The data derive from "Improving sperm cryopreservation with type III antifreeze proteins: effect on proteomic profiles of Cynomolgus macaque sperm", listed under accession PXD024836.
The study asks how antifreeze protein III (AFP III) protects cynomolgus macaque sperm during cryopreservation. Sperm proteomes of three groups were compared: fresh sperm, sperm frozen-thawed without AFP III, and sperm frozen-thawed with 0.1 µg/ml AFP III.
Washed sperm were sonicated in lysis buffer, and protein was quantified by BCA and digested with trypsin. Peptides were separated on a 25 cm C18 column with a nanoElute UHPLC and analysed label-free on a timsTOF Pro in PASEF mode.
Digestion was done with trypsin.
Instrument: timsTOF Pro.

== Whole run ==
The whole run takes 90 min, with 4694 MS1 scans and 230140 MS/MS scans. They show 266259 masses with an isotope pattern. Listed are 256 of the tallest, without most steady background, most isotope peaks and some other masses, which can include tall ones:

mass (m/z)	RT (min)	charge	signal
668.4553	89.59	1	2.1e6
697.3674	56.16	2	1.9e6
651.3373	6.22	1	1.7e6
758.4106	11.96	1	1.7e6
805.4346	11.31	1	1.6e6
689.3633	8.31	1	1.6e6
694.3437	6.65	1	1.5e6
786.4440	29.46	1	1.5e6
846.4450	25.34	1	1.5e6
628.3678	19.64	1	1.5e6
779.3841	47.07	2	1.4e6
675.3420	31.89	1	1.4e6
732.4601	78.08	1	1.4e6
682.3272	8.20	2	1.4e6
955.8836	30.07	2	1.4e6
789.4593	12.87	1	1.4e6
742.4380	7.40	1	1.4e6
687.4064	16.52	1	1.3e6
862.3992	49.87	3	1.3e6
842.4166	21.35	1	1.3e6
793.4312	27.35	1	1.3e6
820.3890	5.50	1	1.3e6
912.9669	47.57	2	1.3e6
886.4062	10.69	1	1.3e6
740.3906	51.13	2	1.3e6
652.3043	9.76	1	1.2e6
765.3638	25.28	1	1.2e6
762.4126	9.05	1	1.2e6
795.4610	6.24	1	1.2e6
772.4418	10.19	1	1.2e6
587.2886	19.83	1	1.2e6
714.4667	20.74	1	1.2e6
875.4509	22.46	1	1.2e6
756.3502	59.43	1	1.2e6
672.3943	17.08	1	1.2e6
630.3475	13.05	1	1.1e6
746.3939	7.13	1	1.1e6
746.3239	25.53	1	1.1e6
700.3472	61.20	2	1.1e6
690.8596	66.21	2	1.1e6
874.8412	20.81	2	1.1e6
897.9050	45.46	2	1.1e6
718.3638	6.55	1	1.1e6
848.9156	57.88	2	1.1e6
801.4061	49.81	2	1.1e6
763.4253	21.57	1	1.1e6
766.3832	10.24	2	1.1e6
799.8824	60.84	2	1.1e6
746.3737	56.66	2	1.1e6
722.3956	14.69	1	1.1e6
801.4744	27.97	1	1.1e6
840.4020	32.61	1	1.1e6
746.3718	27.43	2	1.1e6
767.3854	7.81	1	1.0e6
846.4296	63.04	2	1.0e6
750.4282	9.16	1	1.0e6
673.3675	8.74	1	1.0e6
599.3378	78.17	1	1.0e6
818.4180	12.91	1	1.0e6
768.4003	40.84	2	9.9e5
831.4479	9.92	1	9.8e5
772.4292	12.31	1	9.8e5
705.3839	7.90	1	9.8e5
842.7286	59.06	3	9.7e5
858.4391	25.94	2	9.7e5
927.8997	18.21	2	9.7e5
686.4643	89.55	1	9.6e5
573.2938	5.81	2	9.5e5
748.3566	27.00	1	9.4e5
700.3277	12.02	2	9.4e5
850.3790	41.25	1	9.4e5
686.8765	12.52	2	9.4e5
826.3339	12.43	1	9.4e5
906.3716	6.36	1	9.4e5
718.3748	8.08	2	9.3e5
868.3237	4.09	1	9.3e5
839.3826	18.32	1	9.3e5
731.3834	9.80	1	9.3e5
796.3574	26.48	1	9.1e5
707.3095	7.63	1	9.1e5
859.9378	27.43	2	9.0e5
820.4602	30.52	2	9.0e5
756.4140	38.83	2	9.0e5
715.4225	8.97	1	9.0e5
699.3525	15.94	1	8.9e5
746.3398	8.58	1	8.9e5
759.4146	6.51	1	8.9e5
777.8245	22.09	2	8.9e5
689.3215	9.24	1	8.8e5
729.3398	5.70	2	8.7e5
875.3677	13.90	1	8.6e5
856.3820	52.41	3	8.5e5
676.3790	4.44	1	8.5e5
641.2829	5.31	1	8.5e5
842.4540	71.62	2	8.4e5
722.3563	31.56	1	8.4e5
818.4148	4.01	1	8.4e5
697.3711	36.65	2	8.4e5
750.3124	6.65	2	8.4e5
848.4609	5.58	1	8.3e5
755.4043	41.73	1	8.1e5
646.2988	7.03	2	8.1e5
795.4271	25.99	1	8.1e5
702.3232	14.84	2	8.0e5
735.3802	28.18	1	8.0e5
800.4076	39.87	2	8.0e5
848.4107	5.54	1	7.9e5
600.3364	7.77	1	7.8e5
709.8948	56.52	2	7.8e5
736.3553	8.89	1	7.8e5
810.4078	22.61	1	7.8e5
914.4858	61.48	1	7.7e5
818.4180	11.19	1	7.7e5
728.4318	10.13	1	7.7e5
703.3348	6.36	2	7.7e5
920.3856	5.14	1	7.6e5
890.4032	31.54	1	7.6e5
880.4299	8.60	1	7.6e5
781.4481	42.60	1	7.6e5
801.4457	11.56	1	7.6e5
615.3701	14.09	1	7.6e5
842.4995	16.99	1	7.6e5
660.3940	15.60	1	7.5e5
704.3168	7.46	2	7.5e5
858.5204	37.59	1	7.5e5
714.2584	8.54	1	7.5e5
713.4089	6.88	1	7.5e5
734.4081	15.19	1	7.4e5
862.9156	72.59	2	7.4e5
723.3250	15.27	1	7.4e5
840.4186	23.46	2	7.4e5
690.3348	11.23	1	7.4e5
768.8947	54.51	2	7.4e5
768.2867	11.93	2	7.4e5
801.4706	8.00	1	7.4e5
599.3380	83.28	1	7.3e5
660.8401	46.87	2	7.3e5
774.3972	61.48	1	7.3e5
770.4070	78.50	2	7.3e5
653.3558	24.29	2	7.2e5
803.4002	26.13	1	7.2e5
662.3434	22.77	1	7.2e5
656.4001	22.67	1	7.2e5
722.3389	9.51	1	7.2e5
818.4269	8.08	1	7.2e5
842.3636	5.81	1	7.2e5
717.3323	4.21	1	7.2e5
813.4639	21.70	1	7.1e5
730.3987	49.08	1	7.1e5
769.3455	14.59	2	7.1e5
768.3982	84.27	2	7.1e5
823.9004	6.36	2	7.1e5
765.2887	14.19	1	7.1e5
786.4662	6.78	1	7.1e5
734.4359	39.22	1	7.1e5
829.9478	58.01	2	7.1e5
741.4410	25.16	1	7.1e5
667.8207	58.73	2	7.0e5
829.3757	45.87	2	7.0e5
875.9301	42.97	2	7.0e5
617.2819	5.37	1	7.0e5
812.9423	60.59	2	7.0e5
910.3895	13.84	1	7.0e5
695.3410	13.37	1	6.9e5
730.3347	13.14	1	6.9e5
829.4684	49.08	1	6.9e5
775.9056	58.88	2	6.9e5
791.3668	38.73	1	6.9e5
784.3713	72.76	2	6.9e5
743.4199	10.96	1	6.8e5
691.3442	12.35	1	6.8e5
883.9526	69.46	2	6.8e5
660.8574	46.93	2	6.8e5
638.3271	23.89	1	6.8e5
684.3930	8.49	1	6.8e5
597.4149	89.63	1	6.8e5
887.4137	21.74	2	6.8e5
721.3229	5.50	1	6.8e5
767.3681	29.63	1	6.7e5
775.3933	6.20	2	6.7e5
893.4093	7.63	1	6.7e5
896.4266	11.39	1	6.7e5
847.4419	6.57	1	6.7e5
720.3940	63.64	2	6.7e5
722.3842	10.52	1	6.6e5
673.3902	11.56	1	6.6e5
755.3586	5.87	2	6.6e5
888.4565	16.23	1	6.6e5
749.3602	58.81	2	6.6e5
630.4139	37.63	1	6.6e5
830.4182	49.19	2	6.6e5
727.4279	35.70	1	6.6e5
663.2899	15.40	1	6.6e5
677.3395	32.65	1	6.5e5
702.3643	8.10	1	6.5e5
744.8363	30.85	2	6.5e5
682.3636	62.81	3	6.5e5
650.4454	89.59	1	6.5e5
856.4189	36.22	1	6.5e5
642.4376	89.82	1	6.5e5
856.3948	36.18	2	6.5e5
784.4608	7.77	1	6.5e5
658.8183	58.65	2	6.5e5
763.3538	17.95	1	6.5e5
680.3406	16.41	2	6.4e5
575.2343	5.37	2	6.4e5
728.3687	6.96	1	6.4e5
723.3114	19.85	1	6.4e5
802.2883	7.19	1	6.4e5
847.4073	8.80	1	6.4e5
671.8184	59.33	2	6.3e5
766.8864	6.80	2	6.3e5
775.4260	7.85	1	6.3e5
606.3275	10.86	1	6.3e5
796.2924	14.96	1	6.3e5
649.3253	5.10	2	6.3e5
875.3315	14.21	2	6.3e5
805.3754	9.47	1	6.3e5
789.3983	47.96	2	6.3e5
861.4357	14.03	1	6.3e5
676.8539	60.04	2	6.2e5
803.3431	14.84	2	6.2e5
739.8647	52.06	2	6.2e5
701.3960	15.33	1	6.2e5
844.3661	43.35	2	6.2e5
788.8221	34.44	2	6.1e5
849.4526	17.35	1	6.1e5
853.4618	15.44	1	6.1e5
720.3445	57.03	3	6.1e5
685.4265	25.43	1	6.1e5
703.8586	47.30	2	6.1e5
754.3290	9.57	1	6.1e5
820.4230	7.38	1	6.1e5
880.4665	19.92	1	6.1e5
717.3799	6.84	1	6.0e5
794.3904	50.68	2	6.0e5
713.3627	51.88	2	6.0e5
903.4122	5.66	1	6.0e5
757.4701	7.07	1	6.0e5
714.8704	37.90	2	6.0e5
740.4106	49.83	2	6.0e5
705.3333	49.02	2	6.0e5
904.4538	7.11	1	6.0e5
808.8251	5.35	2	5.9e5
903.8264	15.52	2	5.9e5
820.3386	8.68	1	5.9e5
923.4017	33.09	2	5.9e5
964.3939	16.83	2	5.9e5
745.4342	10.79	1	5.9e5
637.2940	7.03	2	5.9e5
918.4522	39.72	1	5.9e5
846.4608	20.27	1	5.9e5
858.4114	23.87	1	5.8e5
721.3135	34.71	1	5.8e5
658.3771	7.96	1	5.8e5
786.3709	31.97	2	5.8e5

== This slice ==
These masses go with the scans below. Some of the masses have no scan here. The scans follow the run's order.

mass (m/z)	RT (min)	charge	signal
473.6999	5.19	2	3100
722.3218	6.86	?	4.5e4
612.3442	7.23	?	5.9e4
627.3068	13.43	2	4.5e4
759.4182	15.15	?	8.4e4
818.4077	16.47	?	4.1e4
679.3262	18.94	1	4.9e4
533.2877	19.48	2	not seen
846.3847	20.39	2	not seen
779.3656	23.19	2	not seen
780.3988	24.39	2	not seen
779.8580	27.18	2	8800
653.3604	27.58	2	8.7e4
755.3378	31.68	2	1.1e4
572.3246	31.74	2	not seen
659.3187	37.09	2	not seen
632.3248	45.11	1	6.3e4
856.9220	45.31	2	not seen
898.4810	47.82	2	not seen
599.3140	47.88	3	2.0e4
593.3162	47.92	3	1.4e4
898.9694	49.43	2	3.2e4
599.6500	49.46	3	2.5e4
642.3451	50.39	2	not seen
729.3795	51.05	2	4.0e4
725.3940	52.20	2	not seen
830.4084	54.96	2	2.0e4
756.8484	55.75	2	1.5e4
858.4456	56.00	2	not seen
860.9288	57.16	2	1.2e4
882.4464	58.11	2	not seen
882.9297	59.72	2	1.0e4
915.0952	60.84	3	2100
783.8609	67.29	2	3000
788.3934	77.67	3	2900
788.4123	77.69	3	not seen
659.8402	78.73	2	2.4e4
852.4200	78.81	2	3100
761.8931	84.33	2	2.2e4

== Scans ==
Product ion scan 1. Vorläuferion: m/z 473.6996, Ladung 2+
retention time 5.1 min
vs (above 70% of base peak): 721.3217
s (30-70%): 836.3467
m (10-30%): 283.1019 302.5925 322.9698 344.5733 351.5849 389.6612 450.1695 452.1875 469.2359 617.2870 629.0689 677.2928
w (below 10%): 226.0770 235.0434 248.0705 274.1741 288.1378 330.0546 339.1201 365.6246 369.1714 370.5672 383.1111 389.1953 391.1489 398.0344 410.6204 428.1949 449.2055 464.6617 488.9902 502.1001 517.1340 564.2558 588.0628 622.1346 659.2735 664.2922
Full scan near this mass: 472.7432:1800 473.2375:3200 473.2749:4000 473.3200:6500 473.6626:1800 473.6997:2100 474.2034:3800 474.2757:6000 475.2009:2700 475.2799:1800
ID: no peptide assigned

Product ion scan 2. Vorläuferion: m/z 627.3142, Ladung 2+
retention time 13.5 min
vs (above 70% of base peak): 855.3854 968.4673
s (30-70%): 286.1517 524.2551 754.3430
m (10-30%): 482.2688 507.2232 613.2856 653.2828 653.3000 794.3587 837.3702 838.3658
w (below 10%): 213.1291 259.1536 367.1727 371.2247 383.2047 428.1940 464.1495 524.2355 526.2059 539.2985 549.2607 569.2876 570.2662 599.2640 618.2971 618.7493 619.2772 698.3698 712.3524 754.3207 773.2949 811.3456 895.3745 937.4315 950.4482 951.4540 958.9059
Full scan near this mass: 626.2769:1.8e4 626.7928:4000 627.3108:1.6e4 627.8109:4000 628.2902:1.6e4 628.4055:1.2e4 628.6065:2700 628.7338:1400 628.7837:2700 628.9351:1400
ID: VWITTEPHDR (0.99)
Fragment assignments:
y4 524.2551
y5 653.3000
y6 754.3430
y7 855.3854
y7^2 428.1940
y8 968.4673
b2 286.1517
y4-17 507.2232
y7-18 837.3702
y7-17 838.3658
y8-18 950.4482
y8-17 951.4540
b4-18 482.2688
b6-18 712.3524
precursor-18^2 618.2971

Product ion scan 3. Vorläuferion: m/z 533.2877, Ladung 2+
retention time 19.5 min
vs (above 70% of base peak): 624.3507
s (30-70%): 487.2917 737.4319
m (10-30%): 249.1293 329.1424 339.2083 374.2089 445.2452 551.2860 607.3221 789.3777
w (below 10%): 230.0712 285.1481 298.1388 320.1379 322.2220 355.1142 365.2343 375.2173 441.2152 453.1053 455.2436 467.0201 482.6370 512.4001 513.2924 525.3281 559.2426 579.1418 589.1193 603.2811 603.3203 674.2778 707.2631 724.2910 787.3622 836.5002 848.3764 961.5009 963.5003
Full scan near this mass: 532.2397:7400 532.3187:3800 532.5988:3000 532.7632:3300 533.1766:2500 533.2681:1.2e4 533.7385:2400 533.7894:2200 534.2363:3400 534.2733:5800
ID: DNVLHLAQR (0.99)
Fragment assignments:
y3 374.2089
y4 487.2917
y5 624.3507
y6 737.4319
y7 836.5002
b2 230.0712
b3 329.1424
y5-17 607.3221

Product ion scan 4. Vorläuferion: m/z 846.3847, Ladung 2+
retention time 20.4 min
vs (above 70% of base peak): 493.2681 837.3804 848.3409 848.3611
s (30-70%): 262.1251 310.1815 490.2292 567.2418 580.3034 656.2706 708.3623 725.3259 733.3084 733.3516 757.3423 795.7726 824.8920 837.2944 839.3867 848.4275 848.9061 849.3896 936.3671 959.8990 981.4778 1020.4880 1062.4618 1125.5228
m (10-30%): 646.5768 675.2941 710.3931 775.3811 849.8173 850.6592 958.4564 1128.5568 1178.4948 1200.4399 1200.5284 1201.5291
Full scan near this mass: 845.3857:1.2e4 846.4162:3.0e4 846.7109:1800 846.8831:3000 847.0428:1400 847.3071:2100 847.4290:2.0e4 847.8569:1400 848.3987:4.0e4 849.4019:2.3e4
ID: ELLHSQC(cam)LGSPC(cam)YK (0.99)
Fragment assignments:
y12^2 725.3259
b4 493.2681
b5 580.3034
b6 708.3623
b8 981.4778
b10 1125.5228
b9-18 1020.4880
precursor-18^2 837.3804

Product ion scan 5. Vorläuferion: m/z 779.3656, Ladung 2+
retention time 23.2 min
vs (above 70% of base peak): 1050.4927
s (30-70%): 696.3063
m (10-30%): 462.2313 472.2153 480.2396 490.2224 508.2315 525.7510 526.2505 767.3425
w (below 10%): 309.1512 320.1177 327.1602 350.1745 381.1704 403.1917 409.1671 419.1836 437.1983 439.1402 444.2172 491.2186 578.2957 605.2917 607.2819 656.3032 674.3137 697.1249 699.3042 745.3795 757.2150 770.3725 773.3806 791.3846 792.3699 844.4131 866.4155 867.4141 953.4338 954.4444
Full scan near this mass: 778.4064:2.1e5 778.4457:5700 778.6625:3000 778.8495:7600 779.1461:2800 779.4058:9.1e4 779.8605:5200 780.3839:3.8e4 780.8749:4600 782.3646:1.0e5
ID: VASSYPSVAPYC(cam)TR (0.90)
Fragment assignments:
y5 696.3063
y6 767.3425
y7 866.4155
y8 953.4338
y9 1050.4927
y9^2 525.7510
y10^2 607.2819
b5 508.2315
b6 605.2917
b8 791.3846
b4-18 327.1602
b5-18 490.2224
b7-18 674.3137
b8-18 773.3806
b9-18 844.4131
a5 480.2396
int. ASSY 409.1671
y9^2 M+1 526.2505

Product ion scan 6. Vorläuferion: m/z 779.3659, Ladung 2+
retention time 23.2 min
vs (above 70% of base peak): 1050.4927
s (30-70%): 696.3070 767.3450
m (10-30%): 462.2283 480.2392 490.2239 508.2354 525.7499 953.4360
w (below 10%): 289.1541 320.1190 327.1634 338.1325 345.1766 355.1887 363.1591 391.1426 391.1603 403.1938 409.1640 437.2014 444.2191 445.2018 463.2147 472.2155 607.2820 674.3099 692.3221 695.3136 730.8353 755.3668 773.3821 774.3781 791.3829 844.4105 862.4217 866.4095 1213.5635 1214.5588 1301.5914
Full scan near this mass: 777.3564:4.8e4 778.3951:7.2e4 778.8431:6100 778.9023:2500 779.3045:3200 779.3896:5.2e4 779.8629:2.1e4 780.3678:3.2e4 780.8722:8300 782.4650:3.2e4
The same precursor as scan 5 and at about the same time. Shared peaks include that scan's b8, y5, y6, y7, y8, y9, y9^2 and y10^2.
ID: VASSYPSVAPYC(cam)TR (0.90)
Fragment assignments:
y5 696.3070
y6 767.3450
y7 866.4095
y8 953.4360
y9 1050.4927
y9^2 525.7499
y10 1213.5635
y10^2 607.2820
b4 345.1766
b5 508.2354
b7 692.3221
b8 791.3829
b9 862.4217
b4-18 327.1634
b5-18 490.2239
b7-18 674.3099
b8-18 773.3821
b9-18 844.4105
a5 480.2392
int. SSY-18 320.1190
int. SSY 338.1325

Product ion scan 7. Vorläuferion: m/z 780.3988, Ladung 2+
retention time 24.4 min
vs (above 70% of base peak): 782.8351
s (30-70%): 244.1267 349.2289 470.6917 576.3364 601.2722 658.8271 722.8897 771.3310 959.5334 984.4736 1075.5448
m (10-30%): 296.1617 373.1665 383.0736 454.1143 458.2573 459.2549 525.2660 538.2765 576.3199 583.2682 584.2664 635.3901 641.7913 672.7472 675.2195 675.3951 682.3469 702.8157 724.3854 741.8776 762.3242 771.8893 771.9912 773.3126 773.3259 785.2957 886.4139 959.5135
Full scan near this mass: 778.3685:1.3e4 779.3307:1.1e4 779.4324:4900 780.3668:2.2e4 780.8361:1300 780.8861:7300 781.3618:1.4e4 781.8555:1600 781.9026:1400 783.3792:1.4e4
ID: DKEIDFHVTQSLK (0.99)
Fragment assignments:
y5 576.3364
y6 675.3951
y8 959.5334
y12^2 722.8897
b2 244.1267
b3 373.1665
b5 601.2722
b8 984.4736
y4-17 458.2573
b5-18 583.2682
b5-17 584.2664
b11-18^2 641.7913
precursor-17^2 771.8893

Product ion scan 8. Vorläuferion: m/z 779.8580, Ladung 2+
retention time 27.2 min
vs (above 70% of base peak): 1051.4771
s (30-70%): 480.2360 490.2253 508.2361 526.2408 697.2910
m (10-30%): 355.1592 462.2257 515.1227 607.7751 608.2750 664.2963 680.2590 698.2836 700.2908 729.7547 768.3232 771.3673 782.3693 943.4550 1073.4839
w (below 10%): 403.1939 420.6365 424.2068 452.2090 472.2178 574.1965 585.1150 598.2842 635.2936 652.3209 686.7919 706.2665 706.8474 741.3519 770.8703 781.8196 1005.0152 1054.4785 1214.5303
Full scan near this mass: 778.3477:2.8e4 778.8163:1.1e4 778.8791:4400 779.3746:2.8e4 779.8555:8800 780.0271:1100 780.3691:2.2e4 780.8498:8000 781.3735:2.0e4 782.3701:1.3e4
ID: VASSYPSVAPYC(cam)TR(cit) (0.30)
Fragment assignments:
y5 697.2910
y6 768.3232
y9 1051.4771
y9^2 526.2408
y10 1214.5303
y10^2 607.7751
b5 508.2361
y5-17 680.2590
b5-18 490.2253
y10^2 M+1 608.2750

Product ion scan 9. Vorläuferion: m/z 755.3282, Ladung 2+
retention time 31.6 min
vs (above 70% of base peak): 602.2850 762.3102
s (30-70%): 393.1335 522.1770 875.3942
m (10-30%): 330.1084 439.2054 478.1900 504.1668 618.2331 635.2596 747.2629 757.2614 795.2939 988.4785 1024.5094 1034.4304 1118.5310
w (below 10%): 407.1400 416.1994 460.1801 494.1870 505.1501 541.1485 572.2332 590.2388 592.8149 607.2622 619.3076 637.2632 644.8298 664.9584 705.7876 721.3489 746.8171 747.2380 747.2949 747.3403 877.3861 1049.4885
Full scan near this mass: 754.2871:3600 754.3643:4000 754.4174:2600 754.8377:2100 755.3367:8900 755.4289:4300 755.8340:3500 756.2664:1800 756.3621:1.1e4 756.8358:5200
ID: DNYELLC(cam)PDNTR (0.90)
Fragment assignments:
y5 602.2850
y6 762.3102
y7 875.3942
y8 988.4785
b3 393.1335
b4 522.1770
b5 635.2596
b4-18 504.1668
b4-17 505.1501
b5-17 618.2331
a5 607.2622
precursor-17^2 746.8171

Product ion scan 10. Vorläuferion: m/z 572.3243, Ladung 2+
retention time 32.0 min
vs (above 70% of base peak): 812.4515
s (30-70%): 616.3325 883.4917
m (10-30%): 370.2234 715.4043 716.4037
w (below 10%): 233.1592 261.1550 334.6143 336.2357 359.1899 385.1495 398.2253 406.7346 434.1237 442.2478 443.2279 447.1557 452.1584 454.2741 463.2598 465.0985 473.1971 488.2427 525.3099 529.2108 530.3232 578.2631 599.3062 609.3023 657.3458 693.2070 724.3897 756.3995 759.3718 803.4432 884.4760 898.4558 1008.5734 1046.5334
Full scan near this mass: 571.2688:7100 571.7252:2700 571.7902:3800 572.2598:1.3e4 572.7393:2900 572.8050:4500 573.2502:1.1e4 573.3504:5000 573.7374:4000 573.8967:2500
ID: FLAPVTRPDK (0.99)
Fragment assignments:
y3 359.1899
y5 616.3325
y6 715.4043
y7 812.4515
y7^2 406.7346
y8 883.4917
y8^2 442.2478
b2 261.1550
y5-17 599.3062
y7-17^2 398.2253
a2 233.1592
int. PVTR 454.2741

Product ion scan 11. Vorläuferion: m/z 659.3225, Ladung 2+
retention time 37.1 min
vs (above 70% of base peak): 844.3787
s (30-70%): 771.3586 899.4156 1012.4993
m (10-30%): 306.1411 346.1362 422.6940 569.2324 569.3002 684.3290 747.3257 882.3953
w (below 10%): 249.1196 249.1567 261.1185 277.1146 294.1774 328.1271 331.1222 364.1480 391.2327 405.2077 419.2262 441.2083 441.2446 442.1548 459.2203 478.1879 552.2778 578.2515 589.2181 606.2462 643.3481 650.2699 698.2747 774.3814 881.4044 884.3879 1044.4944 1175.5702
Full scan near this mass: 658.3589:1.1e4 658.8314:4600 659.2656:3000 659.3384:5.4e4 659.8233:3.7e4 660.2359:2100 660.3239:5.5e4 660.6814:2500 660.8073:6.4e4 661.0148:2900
ID: AAYIQSDQFFK (0.99)
Fragment assignments:
y2 294.1774
y3 441.2446
y4 569.3002
y5 684.3290
y6 771.3586
y7 899.4156
y8 1012.4993
y9 1175.5702
b3 306.1411
b4 419.2262
y4-17 552.2778
y7-18 881.4044
y7-17 882.3953
y7-18^2 441.2083
a4 391.2327
int. QSD 331.1222
int. YIQ 405.2077
int. SDQF 478.1879

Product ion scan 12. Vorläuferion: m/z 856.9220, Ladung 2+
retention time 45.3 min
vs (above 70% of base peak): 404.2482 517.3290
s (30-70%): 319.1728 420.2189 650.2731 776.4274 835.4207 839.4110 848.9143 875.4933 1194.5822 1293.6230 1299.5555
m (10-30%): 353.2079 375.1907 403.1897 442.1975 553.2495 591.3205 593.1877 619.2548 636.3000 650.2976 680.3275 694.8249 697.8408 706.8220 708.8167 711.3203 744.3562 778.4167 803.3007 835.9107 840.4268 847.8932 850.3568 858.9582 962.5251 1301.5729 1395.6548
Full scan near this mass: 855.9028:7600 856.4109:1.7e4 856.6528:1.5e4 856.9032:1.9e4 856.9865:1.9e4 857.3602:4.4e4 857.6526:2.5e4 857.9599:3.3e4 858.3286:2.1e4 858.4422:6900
ID: K(carb)FTTDDSVC(cam)VLGISK (0.90)
Fragment assignments:
y4 404.2482
y5 517.3290
y7 776.4274
y8 875.4933
y9 962.5251
y12 1293.6230
y13^2 697.8408
b2 319.1728
b3 420.2189
b5 636.3000
b3-17 403.1897

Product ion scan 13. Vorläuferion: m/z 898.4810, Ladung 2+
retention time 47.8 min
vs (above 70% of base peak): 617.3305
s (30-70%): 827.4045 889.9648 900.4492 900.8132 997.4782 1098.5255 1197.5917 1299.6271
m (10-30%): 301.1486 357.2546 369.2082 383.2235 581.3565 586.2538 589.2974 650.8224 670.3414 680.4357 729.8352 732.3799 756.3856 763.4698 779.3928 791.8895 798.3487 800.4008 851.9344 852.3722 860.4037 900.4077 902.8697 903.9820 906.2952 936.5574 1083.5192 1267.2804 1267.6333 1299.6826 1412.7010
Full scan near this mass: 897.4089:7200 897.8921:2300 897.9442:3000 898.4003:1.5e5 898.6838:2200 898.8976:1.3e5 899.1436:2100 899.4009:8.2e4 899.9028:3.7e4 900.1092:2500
ID: VVSVLTVTHQDWLNGK (0.90)
Fragment assignments:
y5 617.3305
y6 732.3799
y7 860.4037
y8 997.4782
y9 1098.5255
y10 1197.5917
b9 936.5574
y3-17 301.1486
b6-18 581.3565
b7-18 680.4357
precursor-17^2 889.9648

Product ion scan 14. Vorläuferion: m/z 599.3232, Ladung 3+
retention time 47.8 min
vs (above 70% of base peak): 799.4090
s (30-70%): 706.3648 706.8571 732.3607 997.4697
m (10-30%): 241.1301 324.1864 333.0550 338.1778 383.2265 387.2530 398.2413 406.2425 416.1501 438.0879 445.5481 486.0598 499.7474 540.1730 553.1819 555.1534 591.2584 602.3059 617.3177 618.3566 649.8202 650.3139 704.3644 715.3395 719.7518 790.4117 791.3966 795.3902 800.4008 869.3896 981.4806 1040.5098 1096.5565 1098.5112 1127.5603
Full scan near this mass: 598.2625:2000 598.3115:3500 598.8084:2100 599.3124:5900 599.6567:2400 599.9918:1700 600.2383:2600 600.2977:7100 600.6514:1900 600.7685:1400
ID: VVSVLTVTHQDWLNGK (0.90)
Fragment assignments:
y6 732.3607
y8 997.4697
y9 1098.5112
y11^2 649.8202
y12^2 706.3648
y14^2 799.4090
y6-17 715.3395
y14-18^2 790.4117
int. VTH 338.1778

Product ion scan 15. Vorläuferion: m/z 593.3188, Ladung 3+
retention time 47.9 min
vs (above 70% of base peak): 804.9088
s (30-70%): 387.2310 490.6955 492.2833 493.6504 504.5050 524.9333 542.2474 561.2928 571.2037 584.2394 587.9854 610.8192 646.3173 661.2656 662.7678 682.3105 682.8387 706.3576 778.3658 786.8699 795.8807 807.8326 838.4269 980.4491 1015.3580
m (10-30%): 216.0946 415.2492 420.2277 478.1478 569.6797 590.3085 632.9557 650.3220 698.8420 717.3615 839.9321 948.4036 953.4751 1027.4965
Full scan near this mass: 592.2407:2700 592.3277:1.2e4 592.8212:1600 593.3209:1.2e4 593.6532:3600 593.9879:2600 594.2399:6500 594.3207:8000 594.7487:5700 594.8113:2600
ID: no confident match

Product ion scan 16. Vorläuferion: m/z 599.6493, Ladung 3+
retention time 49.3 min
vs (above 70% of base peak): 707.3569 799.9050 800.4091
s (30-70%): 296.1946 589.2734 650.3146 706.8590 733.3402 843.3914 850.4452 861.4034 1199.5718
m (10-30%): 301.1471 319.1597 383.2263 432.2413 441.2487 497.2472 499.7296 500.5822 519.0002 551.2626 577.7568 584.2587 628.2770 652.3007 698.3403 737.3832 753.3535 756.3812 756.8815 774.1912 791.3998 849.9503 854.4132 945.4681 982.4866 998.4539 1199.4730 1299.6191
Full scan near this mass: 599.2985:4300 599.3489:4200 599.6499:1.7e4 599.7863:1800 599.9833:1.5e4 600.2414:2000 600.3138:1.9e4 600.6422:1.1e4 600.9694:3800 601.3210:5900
Relative to scan 14, this peptide measures about 0.98 Da heavier. Shifted by that mass, divided by the ion's charge: scan 14's y6 to 733.3402, y8 to 998.4539, y11^2 to 650.3146, y12^2 to 706.8590, y14^2 to 799.9050.
ID: VVSVLTVTHQDWLN(deam)GK (0.95)
Fragment assignments:
y3 319.1597
y4 432.2413
y6 733.3402
y7 861.4034
y8 998.4539
y8^2 499.7296
y11 1299.6191
y11^2 650.3146
y12^2 706.8590
y13^2 756.3812
y14^2 799.9050
y5-17^2 301.1471
y7-18 843.3914
y12-17^2 698.3403
y14-17^2 791.3998
y12^2 M+1 707.3569
y13^2 M+1 756.8815
y14^2 M+1 800.4091

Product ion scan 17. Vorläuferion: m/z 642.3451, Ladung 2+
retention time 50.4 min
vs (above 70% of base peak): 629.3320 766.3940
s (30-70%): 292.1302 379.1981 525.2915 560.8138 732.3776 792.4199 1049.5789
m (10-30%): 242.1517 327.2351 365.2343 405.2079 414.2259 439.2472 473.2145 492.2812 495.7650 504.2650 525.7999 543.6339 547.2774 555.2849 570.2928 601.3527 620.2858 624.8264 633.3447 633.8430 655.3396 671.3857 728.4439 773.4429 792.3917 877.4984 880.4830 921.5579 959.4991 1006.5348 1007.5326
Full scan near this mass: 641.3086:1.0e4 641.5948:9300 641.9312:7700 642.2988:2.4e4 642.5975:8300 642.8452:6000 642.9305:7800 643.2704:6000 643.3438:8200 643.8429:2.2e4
ID: YAGLLHHLTMK (0.99)
Fragment assignments:
y3 379.1981
y4 492.2812
y5 629.3320
y6 766.3940
y9 1049.5789
y9^2 525.2915
y10^2 560.8138
b3 292.1302
b4 405.2079
b6 655.3396
b7 792.4199
b9 1006.5348
precursor-18^2 633.3447
precursor-17^2 633.8430
b9 M+1 1007.5326

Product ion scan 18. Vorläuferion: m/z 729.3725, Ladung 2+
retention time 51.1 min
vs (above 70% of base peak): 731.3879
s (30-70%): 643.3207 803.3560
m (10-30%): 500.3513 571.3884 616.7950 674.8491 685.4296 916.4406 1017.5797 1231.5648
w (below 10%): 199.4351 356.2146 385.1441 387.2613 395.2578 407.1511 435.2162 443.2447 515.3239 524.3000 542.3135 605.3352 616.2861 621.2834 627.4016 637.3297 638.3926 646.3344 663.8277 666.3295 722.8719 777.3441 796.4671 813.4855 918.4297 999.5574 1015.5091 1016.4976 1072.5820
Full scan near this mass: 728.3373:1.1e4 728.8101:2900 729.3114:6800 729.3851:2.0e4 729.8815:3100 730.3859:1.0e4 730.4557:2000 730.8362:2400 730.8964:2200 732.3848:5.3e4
ID: IIESVLC(cam)PSHFR (0.99)
Fragment assignments:
y5 643.3207
y6 803.3560
y7 916.4406
y8 1015.5091
y10 1231.5648
y10^2 616.2861
b3 356.2146
b4 443.2447
b5 542.3135
y11-18^2 663.8277
b5-18 524.3000

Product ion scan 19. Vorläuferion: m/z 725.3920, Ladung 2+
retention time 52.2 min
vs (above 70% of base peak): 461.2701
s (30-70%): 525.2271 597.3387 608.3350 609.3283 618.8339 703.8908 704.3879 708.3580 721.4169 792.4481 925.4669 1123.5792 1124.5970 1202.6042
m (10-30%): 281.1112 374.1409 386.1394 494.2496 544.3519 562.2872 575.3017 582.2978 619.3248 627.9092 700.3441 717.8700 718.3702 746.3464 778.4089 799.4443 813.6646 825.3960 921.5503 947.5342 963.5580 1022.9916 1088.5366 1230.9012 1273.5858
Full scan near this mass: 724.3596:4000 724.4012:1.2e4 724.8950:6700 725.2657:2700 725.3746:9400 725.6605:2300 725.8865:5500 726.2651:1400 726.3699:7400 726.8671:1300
ID: NVLC(cam)K(carb)AIFGVSAK (0.90)
Fragment assignments:
y5 461.2701
y6 608.3350
y7 721.4169
y8 792.4481
y9 963.5580
y10 1123.5792
y10^2 562.2872
y11^2 618.8339
y7-17 704.3879

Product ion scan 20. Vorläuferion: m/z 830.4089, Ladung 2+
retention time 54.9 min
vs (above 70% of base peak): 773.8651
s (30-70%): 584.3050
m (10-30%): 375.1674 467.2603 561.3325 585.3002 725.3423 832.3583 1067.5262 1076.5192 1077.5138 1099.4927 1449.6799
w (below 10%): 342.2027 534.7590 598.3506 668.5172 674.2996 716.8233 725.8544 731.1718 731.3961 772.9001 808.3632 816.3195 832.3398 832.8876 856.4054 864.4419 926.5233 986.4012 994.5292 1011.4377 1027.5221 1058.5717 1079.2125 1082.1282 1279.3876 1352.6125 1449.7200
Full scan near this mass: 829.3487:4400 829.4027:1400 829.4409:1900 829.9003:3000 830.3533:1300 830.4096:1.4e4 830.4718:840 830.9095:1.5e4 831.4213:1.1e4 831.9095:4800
ID: LPPFEPDSSEPIFGK (0.90)
Fragment assignments:
y5 561.3325
y8 864.4419
y10 1076.5192
y12 1352.6125
y13 1449.6799
y13^2 725.3423
y14^2 773.8651
b5 584.3050
b10 1099.4927
y13-17^2 716.8233

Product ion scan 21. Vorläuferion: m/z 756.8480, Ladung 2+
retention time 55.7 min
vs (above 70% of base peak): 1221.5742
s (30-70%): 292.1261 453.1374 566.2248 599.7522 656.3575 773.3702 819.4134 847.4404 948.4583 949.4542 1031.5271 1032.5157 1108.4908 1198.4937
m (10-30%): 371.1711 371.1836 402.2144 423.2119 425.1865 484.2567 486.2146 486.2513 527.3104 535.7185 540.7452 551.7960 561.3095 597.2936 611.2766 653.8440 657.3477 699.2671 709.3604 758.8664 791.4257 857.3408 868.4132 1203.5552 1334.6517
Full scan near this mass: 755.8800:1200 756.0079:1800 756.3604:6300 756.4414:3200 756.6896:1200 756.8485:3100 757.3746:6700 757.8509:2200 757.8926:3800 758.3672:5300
ID: EKLDGLYEC(cam)ILC(cam) (0.99)
Fragment assignments:
y2 292.1261
y6 857.3408
b4 486.2513
b6 656.3575
b7 819.4134
b8 948.4583
b9 1108.4908
b10 1221.5742
b11 1334.6517
b10-18 1203.5552
a7 791.4257
int. YEC(cam) 453.1374
int. LYEC(cam) 566.2248
b8 M+1 949.4542

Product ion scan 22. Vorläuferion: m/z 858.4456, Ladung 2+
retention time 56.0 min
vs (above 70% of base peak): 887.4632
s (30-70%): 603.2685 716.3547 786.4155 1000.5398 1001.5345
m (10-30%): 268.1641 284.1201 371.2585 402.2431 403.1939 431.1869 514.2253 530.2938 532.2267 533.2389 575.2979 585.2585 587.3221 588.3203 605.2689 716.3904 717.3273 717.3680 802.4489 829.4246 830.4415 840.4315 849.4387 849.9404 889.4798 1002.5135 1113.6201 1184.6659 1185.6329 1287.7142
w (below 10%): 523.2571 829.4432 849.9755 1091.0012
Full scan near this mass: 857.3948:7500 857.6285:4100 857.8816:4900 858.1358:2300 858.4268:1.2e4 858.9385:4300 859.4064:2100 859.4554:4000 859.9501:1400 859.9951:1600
ID: DPAFTALLTAQGQVQR (0.99)
Fragment assignments:
y3 402.2431
y4 530.2938
y5 587.3221
y7 786.4155
y8 887.4632
y9 1000.5398
y10 1113.6201
y11 1184.6659
b3 284.1201
b4 431.1869
b5 532.2267
b6 603.2685
b7 716.3547
b8 829.4432
b10 1001.5345
b5-18 514.2253
b6-18 585.2585
a4 403.1939
precursor-18^2 849.4387
precursor-17^2 849.9404

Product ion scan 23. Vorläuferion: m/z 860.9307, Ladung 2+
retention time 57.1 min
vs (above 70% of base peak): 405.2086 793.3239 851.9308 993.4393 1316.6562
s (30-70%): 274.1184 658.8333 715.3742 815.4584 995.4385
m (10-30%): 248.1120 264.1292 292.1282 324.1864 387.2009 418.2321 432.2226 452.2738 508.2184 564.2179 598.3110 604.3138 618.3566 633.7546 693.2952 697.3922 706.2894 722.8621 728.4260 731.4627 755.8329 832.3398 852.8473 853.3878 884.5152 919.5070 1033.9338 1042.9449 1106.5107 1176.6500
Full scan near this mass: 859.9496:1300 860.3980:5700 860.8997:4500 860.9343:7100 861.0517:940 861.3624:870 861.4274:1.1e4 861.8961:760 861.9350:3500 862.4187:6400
ID: QYIPILSISC(cam)NPGMK (0.99)
Fragment assignments:
y4 432.2226
y6 706.2894
y7 793.3239
y9 993.4393
y12 1316.6562
y12^2 658.8333
y13^2 715.3742
b2 292.1282
b3 405.2086
b6 728.4260
b7 815.4584
b2-18 274.1184
b3-18 387.2009
b5-17 598.3110
a2 264.1292
precursor-18^2 851.9308

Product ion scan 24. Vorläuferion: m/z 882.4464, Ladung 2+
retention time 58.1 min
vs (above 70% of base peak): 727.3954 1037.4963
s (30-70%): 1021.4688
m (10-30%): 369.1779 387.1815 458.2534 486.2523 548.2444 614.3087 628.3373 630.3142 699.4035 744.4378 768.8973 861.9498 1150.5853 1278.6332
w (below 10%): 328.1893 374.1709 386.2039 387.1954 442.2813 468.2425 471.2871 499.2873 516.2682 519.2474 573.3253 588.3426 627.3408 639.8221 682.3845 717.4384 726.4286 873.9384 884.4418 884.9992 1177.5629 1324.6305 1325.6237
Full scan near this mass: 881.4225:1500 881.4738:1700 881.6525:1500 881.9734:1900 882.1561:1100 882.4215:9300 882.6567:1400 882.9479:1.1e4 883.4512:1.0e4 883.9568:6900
ID: DITGVQLPFYNSQGPK (0.90)
Fragment assignments:
y5 516.2682
y6 630.3142
y9 1037.4963
y9^2 519.2474
y10 1150.5853
y11 1278.6332
y11^2 639.8221
b4 387.1815
b5 486.2523
b6 614.3087
b7 727.3954
b4-18 369.1779
b5-18 468.2425
a5 458.2534
precursor-17^2 873.9384

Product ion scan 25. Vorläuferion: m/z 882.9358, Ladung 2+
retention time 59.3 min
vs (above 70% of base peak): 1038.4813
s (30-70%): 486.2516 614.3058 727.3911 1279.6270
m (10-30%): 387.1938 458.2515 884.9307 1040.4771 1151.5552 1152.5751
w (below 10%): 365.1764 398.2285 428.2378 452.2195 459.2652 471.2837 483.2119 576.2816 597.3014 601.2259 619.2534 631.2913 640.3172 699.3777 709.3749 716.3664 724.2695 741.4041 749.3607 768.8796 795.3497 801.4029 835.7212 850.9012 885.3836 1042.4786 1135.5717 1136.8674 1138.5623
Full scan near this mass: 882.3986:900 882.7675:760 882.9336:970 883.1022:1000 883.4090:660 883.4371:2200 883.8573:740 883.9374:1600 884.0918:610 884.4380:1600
Compared with scan 24, the neutral mass is about 0.98 Da heavier. The peaks in common include scan 24's b5, b6 and b7. Moved by the same mass, divided by the ion's charge: that scan's y6 to 631.2913, y9 to 1038.4813, y10 to 1151.5552, y11 to 1279.6270, y11^2 to 640.3172.
ID: DITGVQLPFYN(deam)SQGPK (0.60); alternatively DITGVQLPFYNSQ(deam)GPK (0.20)
The doubt is over which residue is modified.
Fragment assignments for the leading candidate:
y6 631.2913
y9 1038.4813
y10 1151.5552
y10^2 576.2816
y11 1279.6270
y11^2 640.3172
y14^2 768.8796
b4 387.1938
b5 486.2516
b6 614.3058
b7 727.3911
b7-18 709.3749

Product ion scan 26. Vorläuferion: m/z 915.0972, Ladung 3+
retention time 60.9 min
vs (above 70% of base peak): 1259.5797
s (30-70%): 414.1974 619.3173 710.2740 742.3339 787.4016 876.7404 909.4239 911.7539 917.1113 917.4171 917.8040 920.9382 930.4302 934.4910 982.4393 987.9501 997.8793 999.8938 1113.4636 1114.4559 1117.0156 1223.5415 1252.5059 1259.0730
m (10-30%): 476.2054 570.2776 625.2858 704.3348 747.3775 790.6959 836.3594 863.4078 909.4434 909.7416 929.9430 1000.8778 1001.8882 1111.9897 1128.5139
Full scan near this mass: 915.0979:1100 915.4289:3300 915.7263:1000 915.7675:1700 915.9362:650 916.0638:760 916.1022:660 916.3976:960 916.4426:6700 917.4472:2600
ID: VQADVGSIGGTMSHEFQLPVDVGEDR (0.60)
Fragment assignments:
y4 476.2054
y16^2 930.4302
b4 414.1974
b6 570.2776
b18-17^2 920.9382
precursor-17^3 909.4239

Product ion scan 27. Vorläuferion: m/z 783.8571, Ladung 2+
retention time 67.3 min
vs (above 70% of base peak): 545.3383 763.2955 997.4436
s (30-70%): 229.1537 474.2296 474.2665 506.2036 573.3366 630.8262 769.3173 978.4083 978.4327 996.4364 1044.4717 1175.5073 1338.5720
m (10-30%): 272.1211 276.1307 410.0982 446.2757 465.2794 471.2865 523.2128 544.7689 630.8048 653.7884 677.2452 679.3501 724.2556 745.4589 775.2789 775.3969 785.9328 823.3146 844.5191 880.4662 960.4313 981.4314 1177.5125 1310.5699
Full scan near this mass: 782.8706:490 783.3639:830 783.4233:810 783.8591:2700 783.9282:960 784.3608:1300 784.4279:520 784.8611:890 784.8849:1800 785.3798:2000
ID: GEPAHFEYLMYPL (0.55)
Fragment assignments:
y2 229.1537
b9 1044.4717
b10 1175.5073
b11 1338.5720

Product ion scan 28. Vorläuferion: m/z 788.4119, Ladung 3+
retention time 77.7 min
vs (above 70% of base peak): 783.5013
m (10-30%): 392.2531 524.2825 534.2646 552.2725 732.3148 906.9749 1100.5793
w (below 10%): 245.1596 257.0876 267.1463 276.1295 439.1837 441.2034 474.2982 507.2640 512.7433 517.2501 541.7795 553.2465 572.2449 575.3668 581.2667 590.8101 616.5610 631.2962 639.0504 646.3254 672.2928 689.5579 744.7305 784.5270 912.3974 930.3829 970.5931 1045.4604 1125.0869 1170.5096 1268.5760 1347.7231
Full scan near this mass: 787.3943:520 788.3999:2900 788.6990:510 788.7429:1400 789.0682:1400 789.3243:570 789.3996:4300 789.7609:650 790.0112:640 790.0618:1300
ID: FFGSLPESWASGQSVPLVTVVR (0.60)
Fragment assignments:
y4 474.2982
y7 783.5013
y7^2 392.2531
b5 552.2725
b5-18 534.2646
a2 267.1463

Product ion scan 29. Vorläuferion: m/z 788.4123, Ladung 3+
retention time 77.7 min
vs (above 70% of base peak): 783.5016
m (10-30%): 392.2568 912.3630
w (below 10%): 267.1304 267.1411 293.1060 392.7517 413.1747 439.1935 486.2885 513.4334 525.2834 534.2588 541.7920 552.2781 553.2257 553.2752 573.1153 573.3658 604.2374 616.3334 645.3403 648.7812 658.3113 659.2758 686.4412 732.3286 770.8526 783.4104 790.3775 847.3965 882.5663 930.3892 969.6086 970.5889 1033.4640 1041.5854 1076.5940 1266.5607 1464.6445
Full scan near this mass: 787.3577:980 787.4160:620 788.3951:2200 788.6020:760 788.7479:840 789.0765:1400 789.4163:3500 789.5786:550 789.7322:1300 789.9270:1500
ID: FFGSLPESWASGQSVPLVTVVR (0.90)
Fragment assignments:
y5 573.3658
y6 686.4412
y7 783.5016
y7^2 392.2568
y8 882.5663
y9 969.6086
b4 439.1935
b5 552.2781
b12 1266.5607
b5-18 534.2588
b8-18 847.3965
b9-18 1033.4640
b14-17 1464.6445

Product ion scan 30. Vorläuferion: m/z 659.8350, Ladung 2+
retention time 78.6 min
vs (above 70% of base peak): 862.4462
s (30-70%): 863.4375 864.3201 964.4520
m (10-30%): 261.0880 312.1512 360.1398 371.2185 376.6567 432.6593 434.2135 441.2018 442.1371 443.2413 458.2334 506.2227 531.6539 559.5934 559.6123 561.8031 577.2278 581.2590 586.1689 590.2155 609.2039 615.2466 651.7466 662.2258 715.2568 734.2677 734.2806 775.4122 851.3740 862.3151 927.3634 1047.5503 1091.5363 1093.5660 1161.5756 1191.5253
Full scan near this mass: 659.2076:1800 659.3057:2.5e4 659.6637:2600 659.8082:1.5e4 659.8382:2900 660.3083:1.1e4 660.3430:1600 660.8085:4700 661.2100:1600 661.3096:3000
ID: DDLISDLLSEAK (0.60)
Fragment assignments:
y7 775.4122
y8 862.4462

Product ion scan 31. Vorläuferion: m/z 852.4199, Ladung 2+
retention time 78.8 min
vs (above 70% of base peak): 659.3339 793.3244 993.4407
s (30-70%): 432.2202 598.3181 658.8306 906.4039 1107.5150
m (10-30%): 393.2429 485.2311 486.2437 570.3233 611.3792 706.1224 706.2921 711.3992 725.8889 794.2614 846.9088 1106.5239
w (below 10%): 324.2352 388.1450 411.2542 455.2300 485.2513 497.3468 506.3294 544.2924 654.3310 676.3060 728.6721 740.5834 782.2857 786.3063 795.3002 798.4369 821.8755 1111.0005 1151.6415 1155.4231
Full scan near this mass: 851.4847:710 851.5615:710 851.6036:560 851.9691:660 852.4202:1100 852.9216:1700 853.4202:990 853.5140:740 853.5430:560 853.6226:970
Relative to scan 23, this peptide measures about 17.02 Da lighter. Recurring here: that scan's y4, y6, y7, y9 and y12^2. Moved by the same mass: that scan's b6 to 711.3992, b7 to 798.4369.
ID: (pyro)-QYIPILSISC(cam)NPGMK (0.99)
Fragment assignments:
y4 432.2202
y6 706.2921
y7 793.3244
y8 906.4039
y9 993.4407
y10 1106.5239
y12^2 658.8306
b4 485.2311
b5 598.3181
b6 711.3992
b7 798.4369
a5 570.3233
int. PILS 411.2542

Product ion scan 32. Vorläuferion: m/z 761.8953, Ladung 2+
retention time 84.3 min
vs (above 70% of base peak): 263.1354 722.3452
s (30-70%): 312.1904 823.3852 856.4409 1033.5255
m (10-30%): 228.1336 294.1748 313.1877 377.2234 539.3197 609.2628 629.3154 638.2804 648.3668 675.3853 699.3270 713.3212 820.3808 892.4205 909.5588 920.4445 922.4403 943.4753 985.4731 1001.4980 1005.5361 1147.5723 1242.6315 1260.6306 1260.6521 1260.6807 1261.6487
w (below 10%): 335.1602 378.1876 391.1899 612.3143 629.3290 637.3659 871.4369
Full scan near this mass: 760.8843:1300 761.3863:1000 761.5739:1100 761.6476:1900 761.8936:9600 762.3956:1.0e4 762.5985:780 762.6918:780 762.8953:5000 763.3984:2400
ID: NLPITPGYSGFIPF (0.85)
Fragment assignments:
y2 263.1354
b2 228.1336
b5 539.3197
b8 856.4409
b9 943.4753
b11 1147.5723
b12 1260.6521
b7-18 675.3853
b12-18 1242.6315
int. PIT 312.1904
int. PGYSGF 609.2628
int. PITPGY 629.3290

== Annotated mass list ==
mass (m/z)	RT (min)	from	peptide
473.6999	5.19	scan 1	unassigned
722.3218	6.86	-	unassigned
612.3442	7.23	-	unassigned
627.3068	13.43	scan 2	VWITTEPHDR
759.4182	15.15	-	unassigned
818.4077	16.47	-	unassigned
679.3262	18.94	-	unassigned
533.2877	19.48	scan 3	DNVLHLAQR
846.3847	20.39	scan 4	ELLHSQC(cam)LGSPC(cam)YK
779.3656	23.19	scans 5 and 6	VASSYPSVAPYC(cam)TR
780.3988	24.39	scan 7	DKEIDFHVTQSLK
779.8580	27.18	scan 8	VASSYPSVAPYC(cam)TR(cit) (only a guess)
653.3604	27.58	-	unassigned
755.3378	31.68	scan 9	DNYELLC(cam)PDNTR
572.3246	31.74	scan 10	FLAPVTRPDK
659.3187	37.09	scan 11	AAYIQSDQFFK
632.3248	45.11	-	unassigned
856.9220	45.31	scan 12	K(carb)FTTDDSVC(cam)VLGISK
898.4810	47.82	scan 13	VVSVLTVTHQDWLNGK
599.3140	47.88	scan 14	VVSVLTVTHQDWLNGK
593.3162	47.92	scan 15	unassigned
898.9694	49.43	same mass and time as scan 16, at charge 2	VVSVLTVTHQDWLN(deam)GK
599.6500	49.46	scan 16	VVSVLTVTHQDWLN(deam)GK
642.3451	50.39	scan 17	YAGLLHHLTMK
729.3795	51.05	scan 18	IIESVLC(cam)PSHFR
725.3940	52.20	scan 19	NVLC(cam)K(carb)AIFGVSAK
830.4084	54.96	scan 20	LPPFEPDSSEPIFGK
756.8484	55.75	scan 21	EKLDGLYEC(cam)ILC(cam)
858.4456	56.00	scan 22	DPAFTALLTAQGQVQR
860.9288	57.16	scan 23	QYIPILSISC(cam)NPGMK
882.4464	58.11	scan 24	DITGVQLPFYNSQGPK
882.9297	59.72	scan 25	DITGVQLPFYN(deam)SQGPK (site uncertain)
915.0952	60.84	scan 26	VQADVGSIGGTMSHEFQLPVDVGEDR (uncertain)
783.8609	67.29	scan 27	GEPAHFEYLMYPL (uncertain)
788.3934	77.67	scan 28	FFGSLPESWASGQSVPLVTVVR (uncertain)
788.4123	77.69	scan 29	FFGSLPESWASGQSVPLVTVVR
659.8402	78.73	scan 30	DDLISDLLSEAK (uncertain)
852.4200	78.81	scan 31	(pyro)-QYIPILSISC(cam)NPGMK
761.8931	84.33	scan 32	NLPITPGYSGFIPF